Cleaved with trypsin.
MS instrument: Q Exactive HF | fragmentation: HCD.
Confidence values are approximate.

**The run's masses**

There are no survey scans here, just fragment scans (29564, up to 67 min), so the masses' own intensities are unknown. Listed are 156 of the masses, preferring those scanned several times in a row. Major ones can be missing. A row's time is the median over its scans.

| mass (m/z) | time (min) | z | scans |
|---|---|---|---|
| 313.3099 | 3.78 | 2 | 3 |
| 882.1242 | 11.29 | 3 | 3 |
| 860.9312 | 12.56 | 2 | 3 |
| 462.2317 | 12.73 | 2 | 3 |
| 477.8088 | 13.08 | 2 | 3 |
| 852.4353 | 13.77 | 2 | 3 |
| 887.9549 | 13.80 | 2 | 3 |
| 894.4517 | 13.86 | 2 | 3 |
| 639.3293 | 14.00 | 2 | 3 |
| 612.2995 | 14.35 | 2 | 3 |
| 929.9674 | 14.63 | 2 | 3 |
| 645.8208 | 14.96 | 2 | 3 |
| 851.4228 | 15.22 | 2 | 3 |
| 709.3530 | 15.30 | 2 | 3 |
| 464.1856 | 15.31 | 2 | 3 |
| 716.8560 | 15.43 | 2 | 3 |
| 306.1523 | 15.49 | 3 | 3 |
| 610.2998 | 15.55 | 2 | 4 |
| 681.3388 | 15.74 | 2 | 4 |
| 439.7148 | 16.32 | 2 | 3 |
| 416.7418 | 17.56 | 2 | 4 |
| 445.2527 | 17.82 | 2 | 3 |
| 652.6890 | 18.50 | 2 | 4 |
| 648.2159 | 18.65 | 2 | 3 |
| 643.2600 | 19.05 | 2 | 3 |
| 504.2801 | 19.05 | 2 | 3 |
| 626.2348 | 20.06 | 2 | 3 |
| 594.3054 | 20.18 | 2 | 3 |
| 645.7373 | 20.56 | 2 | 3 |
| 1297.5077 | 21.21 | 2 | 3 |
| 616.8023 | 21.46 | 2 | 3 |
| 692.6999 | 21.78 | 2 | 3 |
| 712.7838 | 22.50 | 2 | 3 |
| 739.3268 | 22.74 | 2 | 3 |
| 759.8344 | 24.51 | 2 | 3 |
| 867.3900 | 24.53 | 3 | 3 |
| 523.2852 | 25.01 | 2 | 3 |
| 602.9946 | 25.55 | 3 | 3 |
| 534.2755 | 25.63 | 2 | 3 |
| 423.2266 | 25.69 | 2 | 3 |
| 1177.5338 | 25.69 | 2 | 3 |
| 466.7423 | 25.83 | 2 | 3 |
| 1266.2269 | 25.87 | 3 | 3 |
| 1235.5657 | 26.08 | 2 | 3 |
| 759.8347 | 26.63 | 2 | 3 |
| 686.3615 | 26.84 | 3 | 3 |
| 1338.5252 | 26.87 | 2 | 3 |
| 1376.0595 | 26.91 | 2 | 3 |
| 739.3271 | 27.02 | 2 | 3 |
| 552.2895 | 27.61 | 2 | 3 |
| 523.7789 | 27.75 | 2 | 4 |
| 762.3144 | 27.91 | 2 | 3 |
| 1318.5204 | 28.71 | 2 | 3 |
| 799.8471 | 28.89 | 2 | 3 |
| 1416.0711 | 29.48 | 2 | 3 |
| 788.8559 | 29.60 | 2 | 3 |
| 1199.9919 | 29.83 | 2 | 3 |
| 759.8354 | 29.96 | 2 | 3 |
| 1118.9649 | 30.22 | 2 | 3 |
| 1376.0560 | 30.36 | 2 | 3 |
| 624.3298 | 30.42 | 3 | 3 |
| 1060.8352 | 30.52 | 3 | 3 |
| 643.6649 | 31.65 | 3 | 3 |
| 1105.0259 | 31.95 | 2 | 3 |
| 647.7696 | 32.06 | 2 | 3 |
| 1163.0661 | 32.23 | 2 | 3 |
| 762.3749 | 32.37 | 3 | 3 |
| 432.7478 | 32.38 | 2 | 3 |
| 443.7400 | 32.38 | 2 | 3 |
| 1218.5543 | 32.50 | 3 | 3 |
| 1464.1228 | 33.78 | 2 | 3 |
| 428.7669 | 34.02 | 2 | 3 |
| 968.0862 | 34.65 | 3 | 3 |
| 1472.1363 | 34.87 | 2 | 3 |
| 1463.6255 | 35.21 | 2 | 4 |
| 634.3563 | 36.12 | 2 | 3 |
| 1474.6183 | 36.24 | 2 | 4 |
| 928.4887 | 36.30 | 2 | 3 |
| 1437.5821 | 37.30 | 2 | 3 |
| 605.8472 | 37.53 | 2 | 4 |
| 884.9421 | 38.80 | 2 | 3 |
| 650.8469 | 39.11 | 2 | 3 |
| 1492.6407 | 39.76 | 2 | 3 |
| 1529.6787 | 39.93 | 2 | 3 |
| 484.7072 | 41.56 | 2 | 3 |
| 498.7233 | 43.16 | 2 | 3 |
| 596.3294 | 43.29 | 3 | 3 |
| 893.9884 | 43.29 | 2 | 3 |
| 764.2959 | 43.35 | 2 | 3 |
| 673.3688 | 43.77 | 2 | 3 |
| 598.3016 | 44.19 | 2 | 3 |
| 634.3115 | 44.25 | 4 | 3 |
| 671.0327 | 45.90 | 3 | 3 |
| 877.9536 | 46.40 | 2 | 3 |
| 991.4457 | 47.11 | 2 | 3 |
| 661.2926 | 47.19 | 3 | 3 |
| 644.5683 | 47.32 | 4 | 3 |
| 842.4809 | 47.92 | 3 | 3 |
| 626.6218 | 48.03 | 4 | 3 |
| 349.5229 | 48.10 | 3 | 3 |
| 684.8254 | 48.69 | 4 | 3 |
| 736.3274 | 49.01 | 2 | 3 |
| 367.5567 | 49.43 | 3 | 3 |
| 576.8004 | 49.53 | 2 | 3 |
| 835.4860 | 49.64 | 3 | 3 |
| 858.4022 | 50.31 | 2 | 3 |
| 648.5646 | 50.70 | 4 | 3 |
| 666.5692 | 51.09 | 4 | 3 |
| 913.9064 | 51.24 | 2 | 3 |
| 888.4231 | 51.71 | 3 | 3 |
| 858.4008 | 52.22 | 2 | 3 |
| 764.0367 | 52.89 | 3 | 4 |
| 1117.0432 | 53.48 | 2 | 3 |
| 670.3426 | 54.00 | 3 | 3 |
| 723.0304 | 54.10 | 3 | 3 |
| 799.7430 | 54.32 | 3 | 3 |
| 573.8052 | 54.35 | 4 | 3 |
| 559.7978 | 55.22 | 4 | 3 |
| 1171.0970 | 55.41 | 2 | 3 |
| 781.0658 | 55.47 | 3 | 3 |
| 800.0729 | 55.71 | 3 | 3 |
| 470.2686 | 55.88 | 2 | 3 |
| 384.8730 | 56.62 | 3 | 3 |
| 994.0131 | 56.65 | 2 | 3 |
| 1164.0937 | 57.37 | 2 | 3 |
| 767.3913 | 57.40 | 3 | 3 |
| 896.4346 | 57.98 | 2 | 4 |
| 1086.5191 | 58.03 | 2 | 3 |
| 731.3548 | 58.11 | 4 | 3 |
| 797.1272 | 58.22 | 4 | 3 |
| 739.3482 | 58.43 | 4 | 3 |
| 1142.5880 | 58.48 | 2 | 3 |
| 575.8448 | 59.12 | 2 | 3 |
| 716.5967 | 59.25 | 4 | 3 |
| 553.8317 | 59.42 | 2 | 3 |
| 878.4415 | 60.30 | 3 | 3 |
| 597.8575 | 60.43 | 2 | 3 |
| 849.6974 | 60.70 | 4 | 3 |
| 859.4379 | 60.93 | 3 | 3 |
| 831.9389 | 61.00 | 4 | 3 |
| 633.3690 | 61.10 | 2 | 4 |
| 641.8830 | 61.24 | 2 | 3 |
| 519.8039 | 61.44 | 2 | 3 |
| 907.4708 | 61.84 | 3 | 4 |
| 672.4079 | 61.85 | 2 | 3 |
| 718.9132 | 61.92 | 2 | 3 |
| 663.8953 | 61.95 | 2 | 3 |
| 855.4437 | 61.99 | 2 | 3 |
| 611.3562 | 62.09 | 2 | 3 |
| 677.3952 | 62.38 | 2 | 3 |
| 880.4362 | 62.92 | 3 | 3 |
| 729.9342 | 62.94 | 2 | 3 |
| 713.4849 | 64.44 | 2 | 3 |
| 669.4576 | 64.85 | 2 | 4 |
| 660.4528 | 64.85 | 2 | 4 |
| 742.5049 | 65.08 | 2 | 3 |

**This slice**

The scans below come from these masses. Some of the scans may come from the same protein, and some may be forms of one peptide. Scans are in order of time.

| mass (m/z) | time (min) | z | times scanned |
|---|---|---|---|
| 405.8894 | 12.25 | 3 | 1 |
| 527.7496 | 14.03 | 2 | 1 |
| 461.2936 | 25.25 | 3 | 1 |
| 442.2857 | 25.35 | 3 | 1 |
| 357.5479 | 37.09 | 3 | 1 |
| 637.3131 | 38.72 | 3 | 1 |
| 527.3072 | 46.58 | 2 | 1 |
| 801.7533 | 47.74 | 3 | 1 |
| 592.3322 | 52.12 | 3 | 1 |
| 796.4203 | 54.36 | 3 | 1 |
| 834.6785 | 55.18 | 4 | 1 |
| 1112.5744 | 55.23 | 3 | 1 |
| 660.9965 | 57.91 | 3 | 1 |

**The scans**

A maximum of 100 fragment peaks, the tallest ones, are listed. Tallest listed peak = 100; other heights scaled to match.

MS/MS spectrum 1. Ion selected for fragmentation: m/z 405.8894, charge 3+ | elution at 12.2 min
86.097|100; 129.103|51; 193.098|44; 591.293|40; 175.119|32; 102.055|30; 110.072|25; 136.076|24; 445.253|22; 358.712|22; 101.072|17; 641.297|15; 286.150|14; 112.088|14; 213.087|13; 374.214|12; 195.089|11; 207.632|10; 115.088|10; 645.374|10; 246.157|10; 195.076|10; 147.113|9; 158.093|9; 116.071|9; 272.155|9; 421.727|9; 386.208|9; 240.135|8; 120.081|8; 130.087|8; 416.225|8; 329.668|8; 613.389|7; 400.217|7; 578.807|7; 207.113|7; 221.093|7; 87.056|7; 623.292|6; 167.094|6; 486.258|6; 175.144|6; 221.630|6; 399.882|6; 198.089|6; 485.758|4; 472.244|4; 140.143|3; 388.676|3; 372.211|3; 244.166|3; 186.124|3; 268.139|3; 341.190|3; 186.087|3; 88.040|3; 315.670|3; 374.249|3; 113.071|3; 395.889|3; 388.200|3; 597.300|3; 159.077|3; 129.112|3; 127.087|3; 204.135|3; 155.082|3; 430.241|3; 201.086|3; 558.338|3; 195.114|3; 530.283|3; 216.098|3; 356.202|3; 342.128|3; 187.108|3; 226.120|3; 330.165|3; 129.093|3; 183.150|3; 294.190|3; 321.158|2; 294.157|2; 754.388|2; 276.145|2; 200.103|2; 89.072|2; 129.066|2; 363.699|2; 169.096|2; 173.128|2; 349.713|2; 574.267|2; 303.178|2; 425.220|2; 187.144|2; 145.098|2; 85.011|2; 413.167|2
Fragment annotation:
- 175.119: y1
- 246.157: y2
- 374.214: y3
- 445.253: y4
- 558.338: y5
- 645.374: y6
- 530.283: y9++
- 221.630: b3++
- 286.150: b4++
- 329.668: b5++
- 386.208: b6++
- 421.727: b7++
- 485.758: b8++
- 158.093: y1-NH3
- 356.202: y3-H2O
- 641.297: b5-NH3
- 321.158: b5-NH3++
- 754.388: b6-NH3
- 129.112: a1
- 399.882: precursor-H2O+++
- 400.217: precursor-NH3+++
- 330.165: ESL internal
- 86.097: imm L/I
- 101.072: imm Q
- 102.055: imm E
- 112.088: imm R-NH3
Call: RREESLAQAR [very high, 99%]

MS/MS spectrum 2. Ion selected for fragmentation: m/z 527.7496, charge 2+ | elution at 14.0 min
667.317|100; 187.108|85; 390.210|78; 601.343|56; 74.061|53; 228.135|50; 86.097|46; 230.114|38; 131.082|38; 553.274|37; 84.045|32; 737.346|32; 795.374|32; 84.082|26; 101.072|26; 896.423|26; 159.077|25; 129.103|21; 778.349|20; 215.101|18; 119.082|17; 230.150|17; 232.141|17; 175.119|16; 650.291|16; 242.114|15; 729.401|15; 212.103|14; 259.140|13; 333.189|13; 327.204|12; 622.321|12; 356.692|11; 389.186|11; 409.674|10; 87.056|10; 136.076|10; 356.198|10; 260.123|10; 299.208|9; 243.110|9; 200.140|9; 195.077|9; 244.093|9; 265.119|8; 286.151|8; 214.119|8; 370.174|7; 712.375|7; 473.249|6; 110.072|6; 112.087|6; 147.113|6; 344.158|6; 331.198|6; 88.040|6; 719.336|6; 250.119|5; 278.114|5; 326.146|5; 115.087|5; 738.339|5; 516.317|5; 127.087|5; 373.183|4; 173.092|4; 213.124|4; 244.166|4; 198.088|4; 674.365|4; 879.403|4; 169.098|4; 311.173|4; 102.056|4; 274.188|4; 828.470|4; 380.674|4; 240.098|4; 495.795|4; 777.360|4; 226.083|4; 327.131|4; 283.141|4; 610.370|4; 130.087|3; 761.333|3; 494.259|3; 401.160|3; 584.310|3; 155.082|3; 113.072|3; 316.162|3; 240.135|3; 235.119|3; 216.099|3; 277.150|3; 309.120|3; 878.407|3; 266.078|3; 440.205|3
Fragment annotation:
- 175.119: y1
- 232.141: y2
- 333.189: y3
- 390.210: y4
- 553.274: y5
- 667.317: y6
- 795.374: y7
- 896.423: y8
- 159.077: b2
- 260.123: b3
- 316.162: y3-NH3
- 373.183: y4-NH3
- 650.291: y6-NH3
- 777.360: y7-H2O
- 778.349: y7-NH3
- 389.186: y7-H2O++
- 878.407: y8-H2O
- 879.403: y8-NH3
- 440.205: y8-NH3++
- 242.114: b3-H2O
- 370.174: b4-H2O
- 131.082: a2
- 198.088: GTG-H2O internal
- 216.099: GTG internal
- 326.146: TQN-H2O internal
- 344.158: TQN internal
- 74.061: imm T
- 84.045: imm Q-NH3
- 87.056: imm N
- 101.072: imm Q
- 112.087: imm R-NH3
- 136.076: imm Y
Call: SATQNYGTGR [very high, 99%]

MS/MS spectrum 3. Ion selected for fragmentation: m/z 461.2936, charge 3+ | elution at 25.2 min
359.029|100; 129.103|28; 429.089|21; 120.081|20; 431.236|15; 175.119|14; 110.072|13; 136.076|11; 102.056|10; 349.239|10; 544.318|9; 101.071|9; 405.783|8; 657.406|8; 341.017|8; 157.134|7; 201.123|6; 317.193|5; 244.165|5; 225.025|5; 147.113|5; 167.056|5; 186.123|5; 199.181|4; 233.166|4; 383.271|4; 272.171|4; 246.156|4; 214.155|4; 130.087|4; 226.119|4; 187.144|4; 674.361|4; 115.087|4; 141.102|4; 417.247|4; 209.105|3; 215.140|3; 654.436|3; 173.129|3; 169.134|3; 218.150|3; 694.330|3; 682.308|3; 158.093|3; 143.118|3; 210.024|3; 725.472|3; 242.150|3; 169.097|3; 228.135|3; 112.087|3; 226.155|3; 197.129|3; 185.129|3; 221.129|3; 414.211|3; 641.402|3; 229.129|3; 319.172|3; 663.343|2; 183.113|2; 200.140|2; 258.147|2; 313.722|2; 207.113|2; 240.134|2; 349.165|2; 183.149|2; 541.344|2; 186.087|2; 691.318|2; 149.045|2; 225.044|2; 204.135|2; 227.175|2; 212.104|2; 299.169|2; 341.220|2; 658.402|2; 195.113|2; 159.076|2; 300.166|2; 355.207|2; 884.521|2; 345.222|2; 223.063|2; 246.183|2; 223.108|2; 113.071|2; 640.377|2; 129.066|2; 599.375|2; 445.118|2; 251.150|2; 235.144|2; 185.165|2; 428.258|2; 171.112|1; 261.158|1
Fragment annotation:
- 175.119: y1
- 246.156: y2
- 317.193: y3
- 431.236: y4
- 544.318: y5
- 657.406: y6
- 884.521: y9
- 599.375: y11++
- 185.129: b2
- 725.472: b7
- 158.093: y1-NH3
- 229.129: y2-NH3
- 300.166: y3-NH3
- 414.211: y4-NH3
- 640.377: y6-NH3
- 157.134: a2
- 112.087: imm R-NH3
Call: AIKK(cam)GGILINAAR [low, 40%] / AIK(cam)KGGILINAAR [very low, 35%]

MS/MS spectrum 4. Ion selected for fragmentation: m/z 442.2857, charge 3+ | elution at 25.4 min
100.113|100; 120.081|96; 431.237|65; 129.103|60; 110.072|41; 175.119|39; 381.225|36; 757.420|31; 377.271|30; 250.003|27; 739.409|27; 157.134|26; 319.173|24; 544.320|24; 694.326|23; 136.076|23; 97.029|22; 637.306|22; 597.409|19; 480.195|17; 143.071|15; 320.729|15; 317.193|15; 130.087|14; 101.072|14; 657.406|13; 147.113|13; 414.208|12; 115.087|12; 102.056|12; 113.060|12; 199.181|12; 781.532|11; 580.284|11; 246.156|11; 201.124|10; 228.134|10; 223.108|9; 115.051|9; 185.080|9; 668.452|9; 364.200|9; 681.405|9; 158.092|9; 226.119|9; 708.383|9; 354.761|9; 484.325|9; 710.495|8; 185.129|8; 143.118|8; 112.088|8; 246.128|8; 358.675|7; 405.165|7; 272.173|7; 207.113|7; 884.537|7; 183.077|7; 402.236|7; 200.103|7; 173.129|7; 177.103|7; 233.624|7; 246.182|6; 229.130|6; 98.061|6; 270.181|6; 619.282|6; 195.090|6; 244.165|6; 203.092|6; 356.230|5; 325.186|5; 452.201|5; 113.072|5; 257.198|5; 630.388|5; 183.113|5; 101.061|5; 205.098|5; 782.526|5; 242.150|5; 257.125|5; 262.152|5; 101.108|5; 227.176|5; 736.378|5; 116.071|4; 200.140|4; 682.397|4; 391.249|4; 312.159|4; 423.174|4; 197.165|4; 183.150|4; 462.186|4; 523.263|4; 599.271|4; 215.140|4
Fragment annotation:
- 175.119: y1
- 246.156: y2
- 317.193: y3
- 431.237: y4
- 544.320: y5
- 657.406: y6
- 884.537: y9
- 185.129: b2
- 668.452: b7
- 781.532: b8
- 158.092: y1-NH3
- 229.130: y2-NH3
- 414.208: y4-NH3
- 157.134: a2
- 101.108: imm K
- 112.088: imm R-NH3
Call: AIKKGGILINAAR [very high, 99%]
Probably mixed in: HGGGGGGFGGGGFGSR (3+), giving y2 262.152, y3 319.173, b6 423.174, b7 480.195, y5 523.263, y6 580.284, y7 637.306, y8 694.326

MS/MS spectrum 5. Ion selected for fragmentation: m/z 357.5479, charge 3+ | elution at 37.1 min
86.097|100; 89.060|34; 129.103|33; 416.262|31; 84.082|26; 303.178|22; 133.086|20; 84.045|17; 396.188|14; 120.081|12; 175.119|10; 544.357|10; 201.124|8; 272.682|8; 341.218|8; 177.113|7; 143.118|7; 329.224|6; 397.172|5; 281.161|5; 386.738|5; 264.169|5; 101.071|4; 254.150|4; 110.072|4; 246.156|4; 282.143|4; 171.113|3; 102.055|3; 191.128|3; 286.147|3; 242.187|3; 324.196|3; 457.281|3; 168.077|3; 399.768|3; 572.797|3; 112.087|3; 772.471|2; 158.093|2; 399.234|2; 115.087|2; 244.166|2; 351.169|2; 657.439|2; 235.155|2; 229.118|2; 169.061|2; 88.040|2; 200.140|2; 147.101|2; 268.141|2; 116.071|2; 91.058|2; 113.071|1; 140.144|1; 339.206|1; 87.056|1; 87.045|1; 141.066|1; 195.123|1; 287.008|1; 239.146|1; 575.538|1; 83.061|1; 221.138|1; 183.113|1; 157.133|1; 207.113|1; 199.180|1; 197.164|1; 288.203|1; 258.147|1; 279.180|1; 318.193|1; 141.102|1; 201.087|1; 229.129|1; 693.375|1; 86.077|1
Fragment annotation:
- 175.119: y1
- 246.156: y2
- 303.178: y3
- 416.262: y4
- 544.357: y5
- 272.682: y5++
- 657.439: y6
- 329.224: y6++
- 772.471: y7
- 386.738: y7++
- 229.129: y2-NH3
- 399.234: y4-NH3
- 264.169: y5-NH3++
- 168.077: b2-H2O
- 169.061: b2-NH3
- 281.161: b3-H2O
- 282.143: b3-NH3
- 396.188: b4-H2O
- 397.172: b4-NH3
- 101.071: a1
- 158.093: a2
- 143.118: GL-CO internal
- 171.113: GL internal
- 201.124: LD-CO internal
- 229.118: LD internal
- 242.187: IK internal
- 84.045: imm Q-NH3
- 84.082: imm K-NH3
- 86.097: imm L/I
- 88.040: imm D
- 112.087: imm R-NH3
Call: QGLDIKLGAR [very high, 99%]

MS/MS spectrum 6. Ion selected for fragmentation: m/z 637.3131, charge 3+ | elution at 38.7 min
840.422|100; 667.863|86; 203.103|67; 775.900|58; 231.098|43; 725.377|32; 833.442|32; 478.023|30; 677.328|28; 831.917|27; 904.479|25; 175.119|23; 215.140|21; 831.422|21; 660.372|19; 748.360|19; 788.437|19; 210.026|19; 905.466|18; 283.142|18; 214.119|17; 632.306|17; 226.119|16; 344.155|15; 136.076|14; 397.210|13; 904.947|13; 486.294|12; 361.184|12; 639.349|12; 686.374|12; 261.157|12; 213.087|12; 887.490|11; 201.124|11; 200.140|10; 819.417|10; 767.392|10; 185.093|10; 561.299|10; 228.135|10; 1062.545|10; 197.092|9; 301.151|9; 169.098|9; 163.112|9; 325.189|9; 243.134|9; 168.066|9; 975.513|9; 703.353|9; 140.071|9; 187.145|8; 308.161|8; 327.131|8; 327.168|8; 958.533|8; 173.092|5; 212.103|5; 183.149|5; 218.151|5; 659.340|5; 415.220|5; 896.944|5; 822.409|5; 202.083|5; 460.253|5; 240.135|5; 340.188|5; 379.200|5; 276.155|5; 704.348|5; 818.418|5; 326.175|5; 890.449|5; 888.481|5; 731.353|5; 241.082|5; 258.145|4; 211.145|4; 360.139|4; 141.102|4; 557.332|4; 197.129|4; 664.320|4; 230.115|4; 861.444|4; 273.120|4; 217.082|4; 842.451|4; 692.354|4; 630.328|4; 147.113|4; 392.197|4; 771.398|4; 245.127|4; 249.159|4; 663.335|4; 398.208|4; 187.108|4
Fragment annotation:
- 175.119: y1
- 361.184: y3
- 460.253: y4
- 561.299: y5
- 660.372: y6
- 887.490: y8
- 958.533: y9
- 639.349: y11++
- 667.863: y12++
- 725.377: y13++
- 775.900: y14++
- 840.422: y15++
- 904.947: y16++
- 231.098: b2
- 360.139: b3
- 344.155: y3-NH3
- 771.398: y7-NH3
- 767.392: y14-NH3++
- 831.422: y15-H2O++
- 831.917: y15-NH3++
- 213.087: b2-H2O
- 203.103: a2
- 200.140: VQ-CO internal
- 201.124: VT internal
- 217.082: TD internal
- 228.135: VQ internal
- 240.135: TVG-H2O internal
- 258.145: TVG internal
- 136.076: imm Y
Call: TEETDGYRAVQVTVGER [very high, 99%]

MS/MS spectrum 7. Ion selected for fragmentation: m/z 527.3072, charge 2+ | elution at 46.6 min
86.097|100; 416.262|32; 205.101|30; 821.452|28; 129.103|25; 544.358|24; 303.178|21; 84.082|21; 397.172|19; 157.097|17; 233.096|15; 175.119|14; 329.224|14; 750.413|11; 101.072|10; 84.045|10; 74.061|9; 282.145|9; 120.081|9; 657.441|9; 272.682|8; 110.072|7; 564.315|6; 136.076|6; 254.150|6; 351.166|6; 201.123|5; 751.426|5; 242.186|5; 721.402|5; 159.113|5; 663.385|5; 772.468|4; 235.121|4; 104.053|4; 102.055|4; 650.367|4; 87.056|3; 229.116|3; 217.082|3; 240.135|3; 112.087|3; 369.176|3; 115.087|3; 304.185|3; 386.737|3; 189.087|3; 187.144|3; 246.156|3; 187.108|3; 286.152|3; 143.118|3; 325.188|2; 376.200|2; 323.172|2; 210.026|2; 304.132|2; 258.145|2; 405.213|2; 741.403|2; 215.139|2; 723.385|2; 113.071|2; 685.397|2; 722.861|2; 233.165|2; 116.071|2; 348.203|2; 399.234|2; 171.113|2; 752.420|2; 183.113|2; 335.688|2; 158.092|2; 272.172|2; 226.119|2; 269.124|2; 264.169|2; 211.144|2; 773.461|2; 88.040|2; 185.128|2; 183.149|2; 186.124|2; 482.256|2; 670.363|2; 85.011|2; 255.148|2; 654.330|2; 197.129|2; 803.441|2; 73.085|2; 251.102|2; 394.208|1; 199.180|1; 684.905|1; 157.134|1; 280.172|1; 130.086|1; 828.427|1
Against scan 5, this peptide measures about 17.02 Da lighter. The peaks in common include that scan's y3, y4, y5, y5++, y6, y6++, y7 and y7++.
Fragment annotation:
- 175.119: y1
- 246.156: y2
- 303.178: y3
- 416.262: y4
- 544.358: y5
- 272.682: y5++
- 657.441: y6
- 329.224: y6++
- 772.468: y7
- 386.737: y7++
- 282.145: b3
- 397.172: b4
- 158.092: y1-NH3
- 286.152: y3-NH3
- 399.234: y4-NH3
- 264.169: y5-NH3++
- 84.045: a1
- 254.150: a3
- 369.176: a4
- 143.118: GL-CO internal
- 171.113: GL internal
- 242.186: IK internal
- 84.082: imm K-NH3
- 86.097: imm L/I
- 88.040: imm D
- 101.072: imm Q
- 112.087: imm R-NH3
Call: (pyro)-QGLDIKLGAR [very high, 99%]

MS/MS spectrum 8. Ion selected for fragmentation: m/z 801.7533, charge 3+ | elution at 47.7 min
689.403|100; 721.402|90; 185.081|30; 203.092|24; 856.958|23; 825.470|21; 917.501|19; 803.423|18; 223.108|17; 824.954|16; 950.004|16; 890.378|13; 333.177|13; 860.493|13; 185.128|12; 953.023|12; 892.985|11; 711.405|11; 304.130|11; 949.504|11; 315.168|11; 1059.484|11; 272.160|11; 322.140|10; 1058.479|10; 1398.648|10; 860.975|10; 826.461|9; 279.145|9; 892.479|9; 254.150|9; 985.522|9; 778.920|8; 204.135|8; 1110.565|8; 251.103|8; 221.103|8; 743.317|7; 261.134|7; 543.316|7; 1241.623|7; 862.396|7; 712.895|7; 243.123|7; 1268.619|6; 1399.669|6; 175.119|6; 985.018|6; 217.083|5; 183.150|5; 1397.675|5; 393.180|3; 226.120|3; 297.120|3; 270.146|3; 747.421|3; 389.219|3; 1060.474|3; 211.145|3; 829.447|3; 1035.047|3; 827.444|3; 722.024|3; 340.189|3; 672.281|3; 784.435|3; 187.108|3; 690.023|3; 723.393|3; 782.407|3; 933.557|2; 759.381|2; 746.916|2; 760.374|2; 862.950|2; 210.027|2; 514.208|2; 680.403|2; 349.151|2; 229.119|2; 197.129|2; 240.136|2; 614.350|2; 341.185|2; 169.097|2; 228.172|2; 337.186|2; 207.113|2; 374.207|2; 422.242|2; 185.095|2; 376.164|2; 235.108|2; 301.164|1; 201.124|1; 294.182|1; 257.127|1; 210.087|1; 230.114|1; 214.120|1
Fragment annotation:
- 175.119: y1
- 689.403: y6
- 422.242: y8++
- 721.402: y14++
- 778.920: y15++
- 856.958: y17++
- 892.479: y18++
- 949.504: y19++
- 985.018: y20++
- 185.128: b2
- 272.160: b3
- 825.470: y8-H2O
- 826.461: y8-NH3
- 712.895: y14-NH3++
- 746.916: y15-CH4SO++
- 917.501: y19-CH4SO++
- 953.023: y20-CH4SO++
- 254.150: b3-H2O
- 257.127: ANA internal
- 304.130: ASY-H2O internal
- 322.140: ASY internal
- 341.185: GPVS internal
- 349.151: YAN internal
- 393.180: ASYA internal
- 747.421: y15-CH4SO++ isotope
- 892.985: y18++ isotope
- 950.004: y19++ isotope
- 985.522: y20++ isotope
Call: IASYANAGVDPAIM(ox)GIGPVSATRR [high, 90%]

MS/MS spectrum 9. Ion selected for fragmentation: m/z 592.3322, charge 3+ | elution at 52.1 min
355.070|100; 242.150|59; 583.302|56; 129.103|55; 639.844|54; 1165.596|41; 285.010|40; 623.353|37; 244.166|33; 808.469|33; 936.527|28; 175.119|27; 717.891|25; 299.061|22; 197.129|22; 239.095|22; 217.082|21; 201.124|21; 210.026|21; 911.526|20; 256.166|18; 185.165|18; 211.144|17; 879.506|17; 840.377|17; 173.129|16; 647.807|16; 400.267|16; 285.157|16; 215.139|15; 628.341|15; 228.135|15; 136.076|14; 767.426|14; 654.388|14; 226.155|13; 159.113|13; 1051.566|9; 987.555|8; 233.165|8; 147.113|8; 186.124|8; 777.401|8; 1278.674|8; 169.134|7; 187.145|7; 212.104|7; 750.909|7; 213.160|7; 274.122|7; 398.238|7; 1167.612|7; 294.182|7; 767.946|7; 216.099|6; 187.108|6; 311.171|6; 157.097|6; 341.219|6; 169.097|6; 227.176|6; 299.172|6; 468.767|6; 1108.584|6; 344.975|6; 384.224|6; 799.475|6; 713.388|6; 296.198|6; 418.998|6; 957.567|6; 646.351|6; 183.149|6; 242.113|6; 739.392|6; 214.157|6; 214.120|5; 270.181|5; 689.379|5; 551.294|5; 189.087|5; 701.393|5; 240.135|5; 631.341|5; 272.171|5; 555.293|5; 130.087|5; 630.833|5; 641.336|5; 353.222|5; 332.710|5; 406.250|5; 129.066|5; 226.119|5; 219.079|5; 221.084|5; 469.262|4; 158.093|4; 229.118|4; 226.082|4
Fragment annotation:
- 175.119: y1
- 623.353: y5
- 808.469: y7
- 879.506: y8
- 936.527: y9
- 468.767: y9++
- 1051.566: y10
- 1108.584: y11
- 1165.596: y12
- 583.302: y12++
- 1278.674: y13
- 639.844: y13++
- 689.379: y14++
- 717.891: y15++
- 767.426: y16++
- 129.066: b2
- 242.150: b3
- 341.219: b4
- 398.238: b5
- 158.093: y1-NH3
- 630.833: y13-H2O++
- 214.157: a3
- 228.135: IGG internal
- 256.166: VGV internal
- 270.181: IVG internal
- 631.341: y13-H2O++ isotope
Call: GAIVGVIGGN(deam)GAGKSTLFR [very high, 98%]

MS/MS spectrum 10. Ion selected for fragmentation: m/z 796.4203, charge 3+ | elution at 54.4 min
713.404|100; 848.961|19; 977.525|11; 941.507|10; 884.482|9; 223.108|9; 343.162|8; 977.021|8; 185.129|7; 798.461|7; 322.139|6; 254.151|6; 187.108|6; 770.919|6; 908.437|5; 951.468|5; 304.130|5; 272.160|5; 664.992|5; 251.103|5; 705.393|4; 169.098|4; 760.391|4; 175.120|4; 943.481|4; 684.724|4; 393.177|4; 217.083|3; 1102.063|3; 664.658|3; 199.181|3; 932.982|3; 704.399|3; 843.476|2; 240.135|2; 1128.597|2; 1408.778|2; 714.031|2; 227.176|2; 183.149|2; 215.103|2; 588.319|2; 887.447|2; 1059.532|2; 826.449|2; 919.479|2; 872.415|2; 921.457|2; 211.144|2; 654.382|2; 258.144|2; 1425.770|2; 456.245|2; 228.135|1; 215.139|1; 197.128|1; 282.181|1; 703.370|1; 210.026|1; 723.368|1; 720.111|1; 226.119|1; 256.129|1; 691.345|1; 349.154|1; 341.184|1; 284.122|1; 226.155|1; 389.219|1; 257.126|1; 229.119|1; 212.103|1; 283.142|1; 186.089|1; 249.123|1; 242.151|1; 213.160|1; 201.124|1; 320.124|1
Compared with scan 8, this peptide measures about 16.00 Da lighter. Shared peaks include that scan's b2, b3 and y1. Shifted by that mass, divided by the ion's charge: scan 8's y14++ to 713.404, y15++ to 770.919, y17++ to 848.961, y18++ to 884.482, y19++ to 941.507.
Fragment annotation:
- 175.120: y1
- 843.476: y8
- 713.404: y14++
- 770.919: y15++
- 848.961: y17++
- 884.482: y18++
- 941.507: y19++
- 977.021: y20++
- 1102.063: y22++
- 185.129: b2
- 272.160: b3
- 691.345: b7
- 826.449: y8-NH3
- 1408.778: y14-NH3
- 704.399: y14-H2O++
- 932.982: y19-NH3++
- 254.151: b3-H2O
- 169.098: PA internal
- 186.089: AN internal
- 187.108: VS internal
- 197.128: PV internal
- 215.103: VD internal
- 223.108: SY-CO internal
- 228.135: AGV internal
- 240.135: VSA-H2O internal
- 251.103: SY internal
- 257.126: ANA internal
- 258.144: VSA internal
- 282.181: PAI internal
- 284.122: DPA internal
- 304.130: ASY-H2O internal
- 322.139: ASY internal
- 341.184: GPVS internal
- 343.162: AGVD internal
- 349.154: YAN internal
- 393.177: ASYA internal
- 456.245: PVSAT internal
- 977.525: y20++ isotope
Call: IASYANAGVDPAIMGIGPVSATRR [high, 90%]

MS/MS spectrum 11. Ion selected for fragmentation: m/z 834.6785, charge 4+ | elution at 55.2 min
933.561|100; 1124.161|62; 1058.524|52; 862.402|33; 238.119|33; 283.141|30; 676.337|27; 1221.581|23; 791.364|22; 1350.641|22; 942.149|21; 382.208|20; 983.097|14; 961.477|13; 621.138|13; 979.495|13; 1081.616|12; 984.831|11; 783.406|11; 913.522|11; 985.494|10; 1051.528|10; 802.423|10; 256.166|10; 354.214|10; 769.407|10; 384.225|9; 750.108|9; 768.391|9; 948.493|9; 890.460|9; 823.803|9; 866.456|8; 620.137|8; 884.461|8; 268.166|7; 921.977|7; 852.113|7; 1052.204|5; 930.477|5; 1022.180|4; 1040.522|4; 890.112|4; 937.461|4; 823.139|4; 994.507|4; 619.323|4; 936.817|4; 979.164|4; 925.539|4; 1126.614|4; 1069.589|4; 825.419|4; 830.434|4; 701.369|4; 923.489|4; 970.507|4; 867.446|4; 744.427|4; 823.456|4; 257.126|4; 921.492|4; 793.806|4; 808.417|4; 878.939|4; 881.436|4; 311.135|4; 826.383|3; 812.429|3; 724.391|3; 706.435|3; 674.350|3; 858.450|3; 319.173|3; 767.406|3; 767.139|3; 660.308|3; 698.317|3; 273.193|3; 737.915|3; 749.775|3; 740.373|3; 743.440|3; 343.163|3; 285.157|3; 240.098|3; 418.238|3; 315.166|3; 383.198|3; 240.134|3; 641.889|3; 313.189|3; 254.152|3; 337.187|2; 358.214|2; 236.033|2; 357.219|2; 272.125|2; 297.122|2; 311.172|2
Fragment annotation:
- 319.173: y3
- 418.238: y4
- 676.337: y7
- 791.364: y8
- 862.402: y9
- 961.477: y10
- 1058.524: y11
- 1221.581: y12
- 1350.641: y13
- 890.112: y25+++
- 942.149: y27+++
- 984.831: y28+++
- 256.166: b3
- 384.225: b4
- 783.406: b8
- 1040.522: y11-H2O
- 830.434: precursor-NH3++++
- 268.166: PVA internal
- 272.125: GVD internal
- 285.157: QGV internal
- 313.189: LAQ internal
- 315.166: GKE internal
Call: ALAQQGVDISRIVTQGYGKEYPVADNGSVSGR [high, 90%]

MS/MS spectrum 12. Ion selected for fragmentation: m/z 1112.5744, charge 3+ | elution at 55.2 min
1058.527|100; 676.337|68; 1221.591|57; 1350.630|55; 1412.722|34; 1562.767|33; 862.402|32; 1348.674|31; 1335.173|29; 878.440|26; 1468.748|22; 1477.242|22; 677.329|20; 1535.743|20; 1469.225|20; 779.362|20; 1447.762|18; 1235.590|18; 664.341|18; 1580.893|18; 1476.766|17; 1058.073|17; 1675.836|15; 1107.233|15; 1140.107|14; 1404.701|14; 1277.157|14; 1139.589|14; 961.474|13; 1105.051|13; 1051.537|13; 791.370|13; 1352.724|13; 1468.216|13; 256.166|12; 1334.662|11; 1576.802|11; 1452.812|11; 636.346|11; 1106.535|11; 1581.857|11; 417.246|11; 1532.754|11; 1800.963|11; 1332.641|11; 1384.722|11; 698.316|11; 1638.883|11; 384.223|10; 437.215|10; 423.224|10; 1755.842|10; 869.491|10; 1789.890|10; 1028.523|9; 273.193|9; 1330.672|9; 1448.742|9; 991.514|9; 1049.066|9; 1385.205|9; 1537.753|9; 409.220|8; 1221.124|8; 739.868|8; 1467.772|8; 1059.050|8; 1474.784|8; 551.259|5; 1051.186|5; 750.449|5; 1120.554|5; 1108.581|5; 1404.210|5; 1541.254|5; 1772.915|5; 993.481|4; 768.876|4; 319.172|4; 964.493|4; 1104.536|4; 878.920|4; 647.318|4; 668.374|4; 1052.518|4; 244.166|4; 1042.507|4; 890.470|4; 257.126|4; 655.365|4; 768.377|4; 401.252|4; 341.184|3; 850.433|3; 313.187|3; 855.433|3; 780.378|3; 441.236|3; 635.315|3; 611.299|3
Same neutral mass as scan 11, in a different charge state and at about the same time. Shared peaks include that scan's y3, y7, y8, y9, y10, y11, y12 and y13.
Fragment annotation:
- 319.172: y3
- 676.337: y7
- 791.370: y8
- 862.402: y9
- 961.474: y10
- 1058.527: y11
- 1221.591: y12
- 611.299: y12++
- 1350.630: y13
- 739.868: y14++
- 1535.743: y15
- 768.377: y15++
- 1755.842: y17
- 1042.507: y20++
- 1277.157: y24++
- 1334.662: y25++
- 1412.722: y27++
- 1476.766: y28++
- 256.166: b3
- 384.223: b4
- 668.374: b7
- 1452.812: b14
- 1580.893: b15
- 1800.963: b17
- 1058.073: b20++
- 1139.589: b21++
- 1330.672: b25++
- 1332.641: y13-H2O
- 1404.210: y27-NH3++
- 1468.216: y28-NH3++
- 1049.066: b20-H2O++
- 257.126: QQ internal
- 313.187: LAQ internal
- 768.876: y15++ isotope
- 1335.173: y25++ isotope
- 1404.701: y27-NH3++ isotope
Call: ALAQQGVDISRIVTQGYGKEYPVADNGSVSGR [very high, 98%]

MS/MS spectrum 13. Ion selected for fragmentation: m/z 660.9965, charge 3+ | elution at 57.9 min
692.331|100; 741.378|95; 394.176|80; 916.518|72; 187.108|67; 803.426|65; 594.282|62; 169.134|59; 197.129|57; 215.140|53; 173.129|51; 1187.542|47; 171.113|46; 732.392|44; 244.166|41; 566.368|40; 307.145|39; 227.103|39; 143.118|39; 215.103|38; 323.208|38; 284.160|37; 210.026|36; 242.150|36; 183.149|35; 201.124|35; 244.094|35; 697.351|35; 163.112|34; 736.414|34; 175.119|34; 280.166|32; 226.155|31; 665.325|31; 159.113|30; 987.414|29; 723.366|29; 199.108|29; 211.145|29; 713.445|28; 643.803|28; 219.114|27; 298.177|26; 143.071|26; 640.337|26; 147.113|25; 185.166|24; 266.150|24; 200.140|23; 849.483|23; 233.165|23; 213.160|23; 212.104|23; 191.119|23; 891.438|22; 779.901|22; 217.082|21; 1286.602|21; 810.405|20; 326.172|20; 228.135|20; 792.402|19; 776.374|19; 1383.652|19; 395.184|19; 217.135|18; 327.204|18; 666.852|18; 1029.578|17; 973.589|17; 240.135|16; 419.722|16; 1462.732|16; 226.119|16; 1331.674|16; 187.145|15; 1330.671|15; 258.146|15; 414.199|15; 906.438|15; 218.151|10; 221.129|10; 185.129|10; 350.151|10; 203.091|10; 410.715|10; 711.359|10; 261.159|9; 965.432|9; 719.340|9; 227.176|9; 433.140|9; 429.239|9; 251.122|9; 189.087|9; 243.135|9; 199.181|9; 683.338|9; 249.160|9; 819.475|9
Fragment annotation:
- 147.113: y1
- 218.151: y2
- 732.392: y7
- 803.426: y8
- 916.518: y9
- 1029.578: y10
- 1330.671: y13
- 171.113: b2
- 242.150: b3
- 200.140: y2-H2O
- 201.124: y2-NH3
- 143.118: a2
- 1331.674: y13 isotope
Call: AVAFMMDDALLAGEEAKAK [high, 90%]

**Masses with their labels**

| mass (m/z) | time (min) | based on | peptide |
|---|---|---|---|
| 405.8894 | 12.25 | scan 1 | RREESLAQAR |
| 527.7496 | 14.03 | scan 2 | SATQNYGTGR |
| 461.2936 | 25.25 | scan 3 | AIKK(cam)GGILINAAR (only a guess) |
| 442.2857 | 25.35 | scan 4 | AIKKGGILINAAR |
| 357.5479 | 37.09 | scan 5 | QGLDIKLGAR |
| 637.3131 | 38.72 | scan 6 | TEETDGYRAVQVTVGER |
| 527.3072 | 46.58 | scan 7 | (pyro)-QGLDIKLGAR |
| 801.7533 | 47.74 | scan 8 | IASYANAGVDPAIM(ox)GIGPVSATRR |
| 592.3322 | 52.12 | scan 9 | GAIVGVIGGN(deam)GAGKSTLFR |
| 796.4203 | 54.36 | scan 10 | IASYANAGVDPAIMGIGPVSATRR |
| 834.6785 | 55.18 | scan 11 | ALAQQGVDISRIVTQGYGKEYPVADNGSVSGR |
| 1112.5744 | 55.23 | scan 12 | ALAQQGVDISRIVTQGYGKEYPVADNGSVSGR |
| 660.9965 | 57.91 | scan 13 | AVAFMMDDALLAGEEAKAK |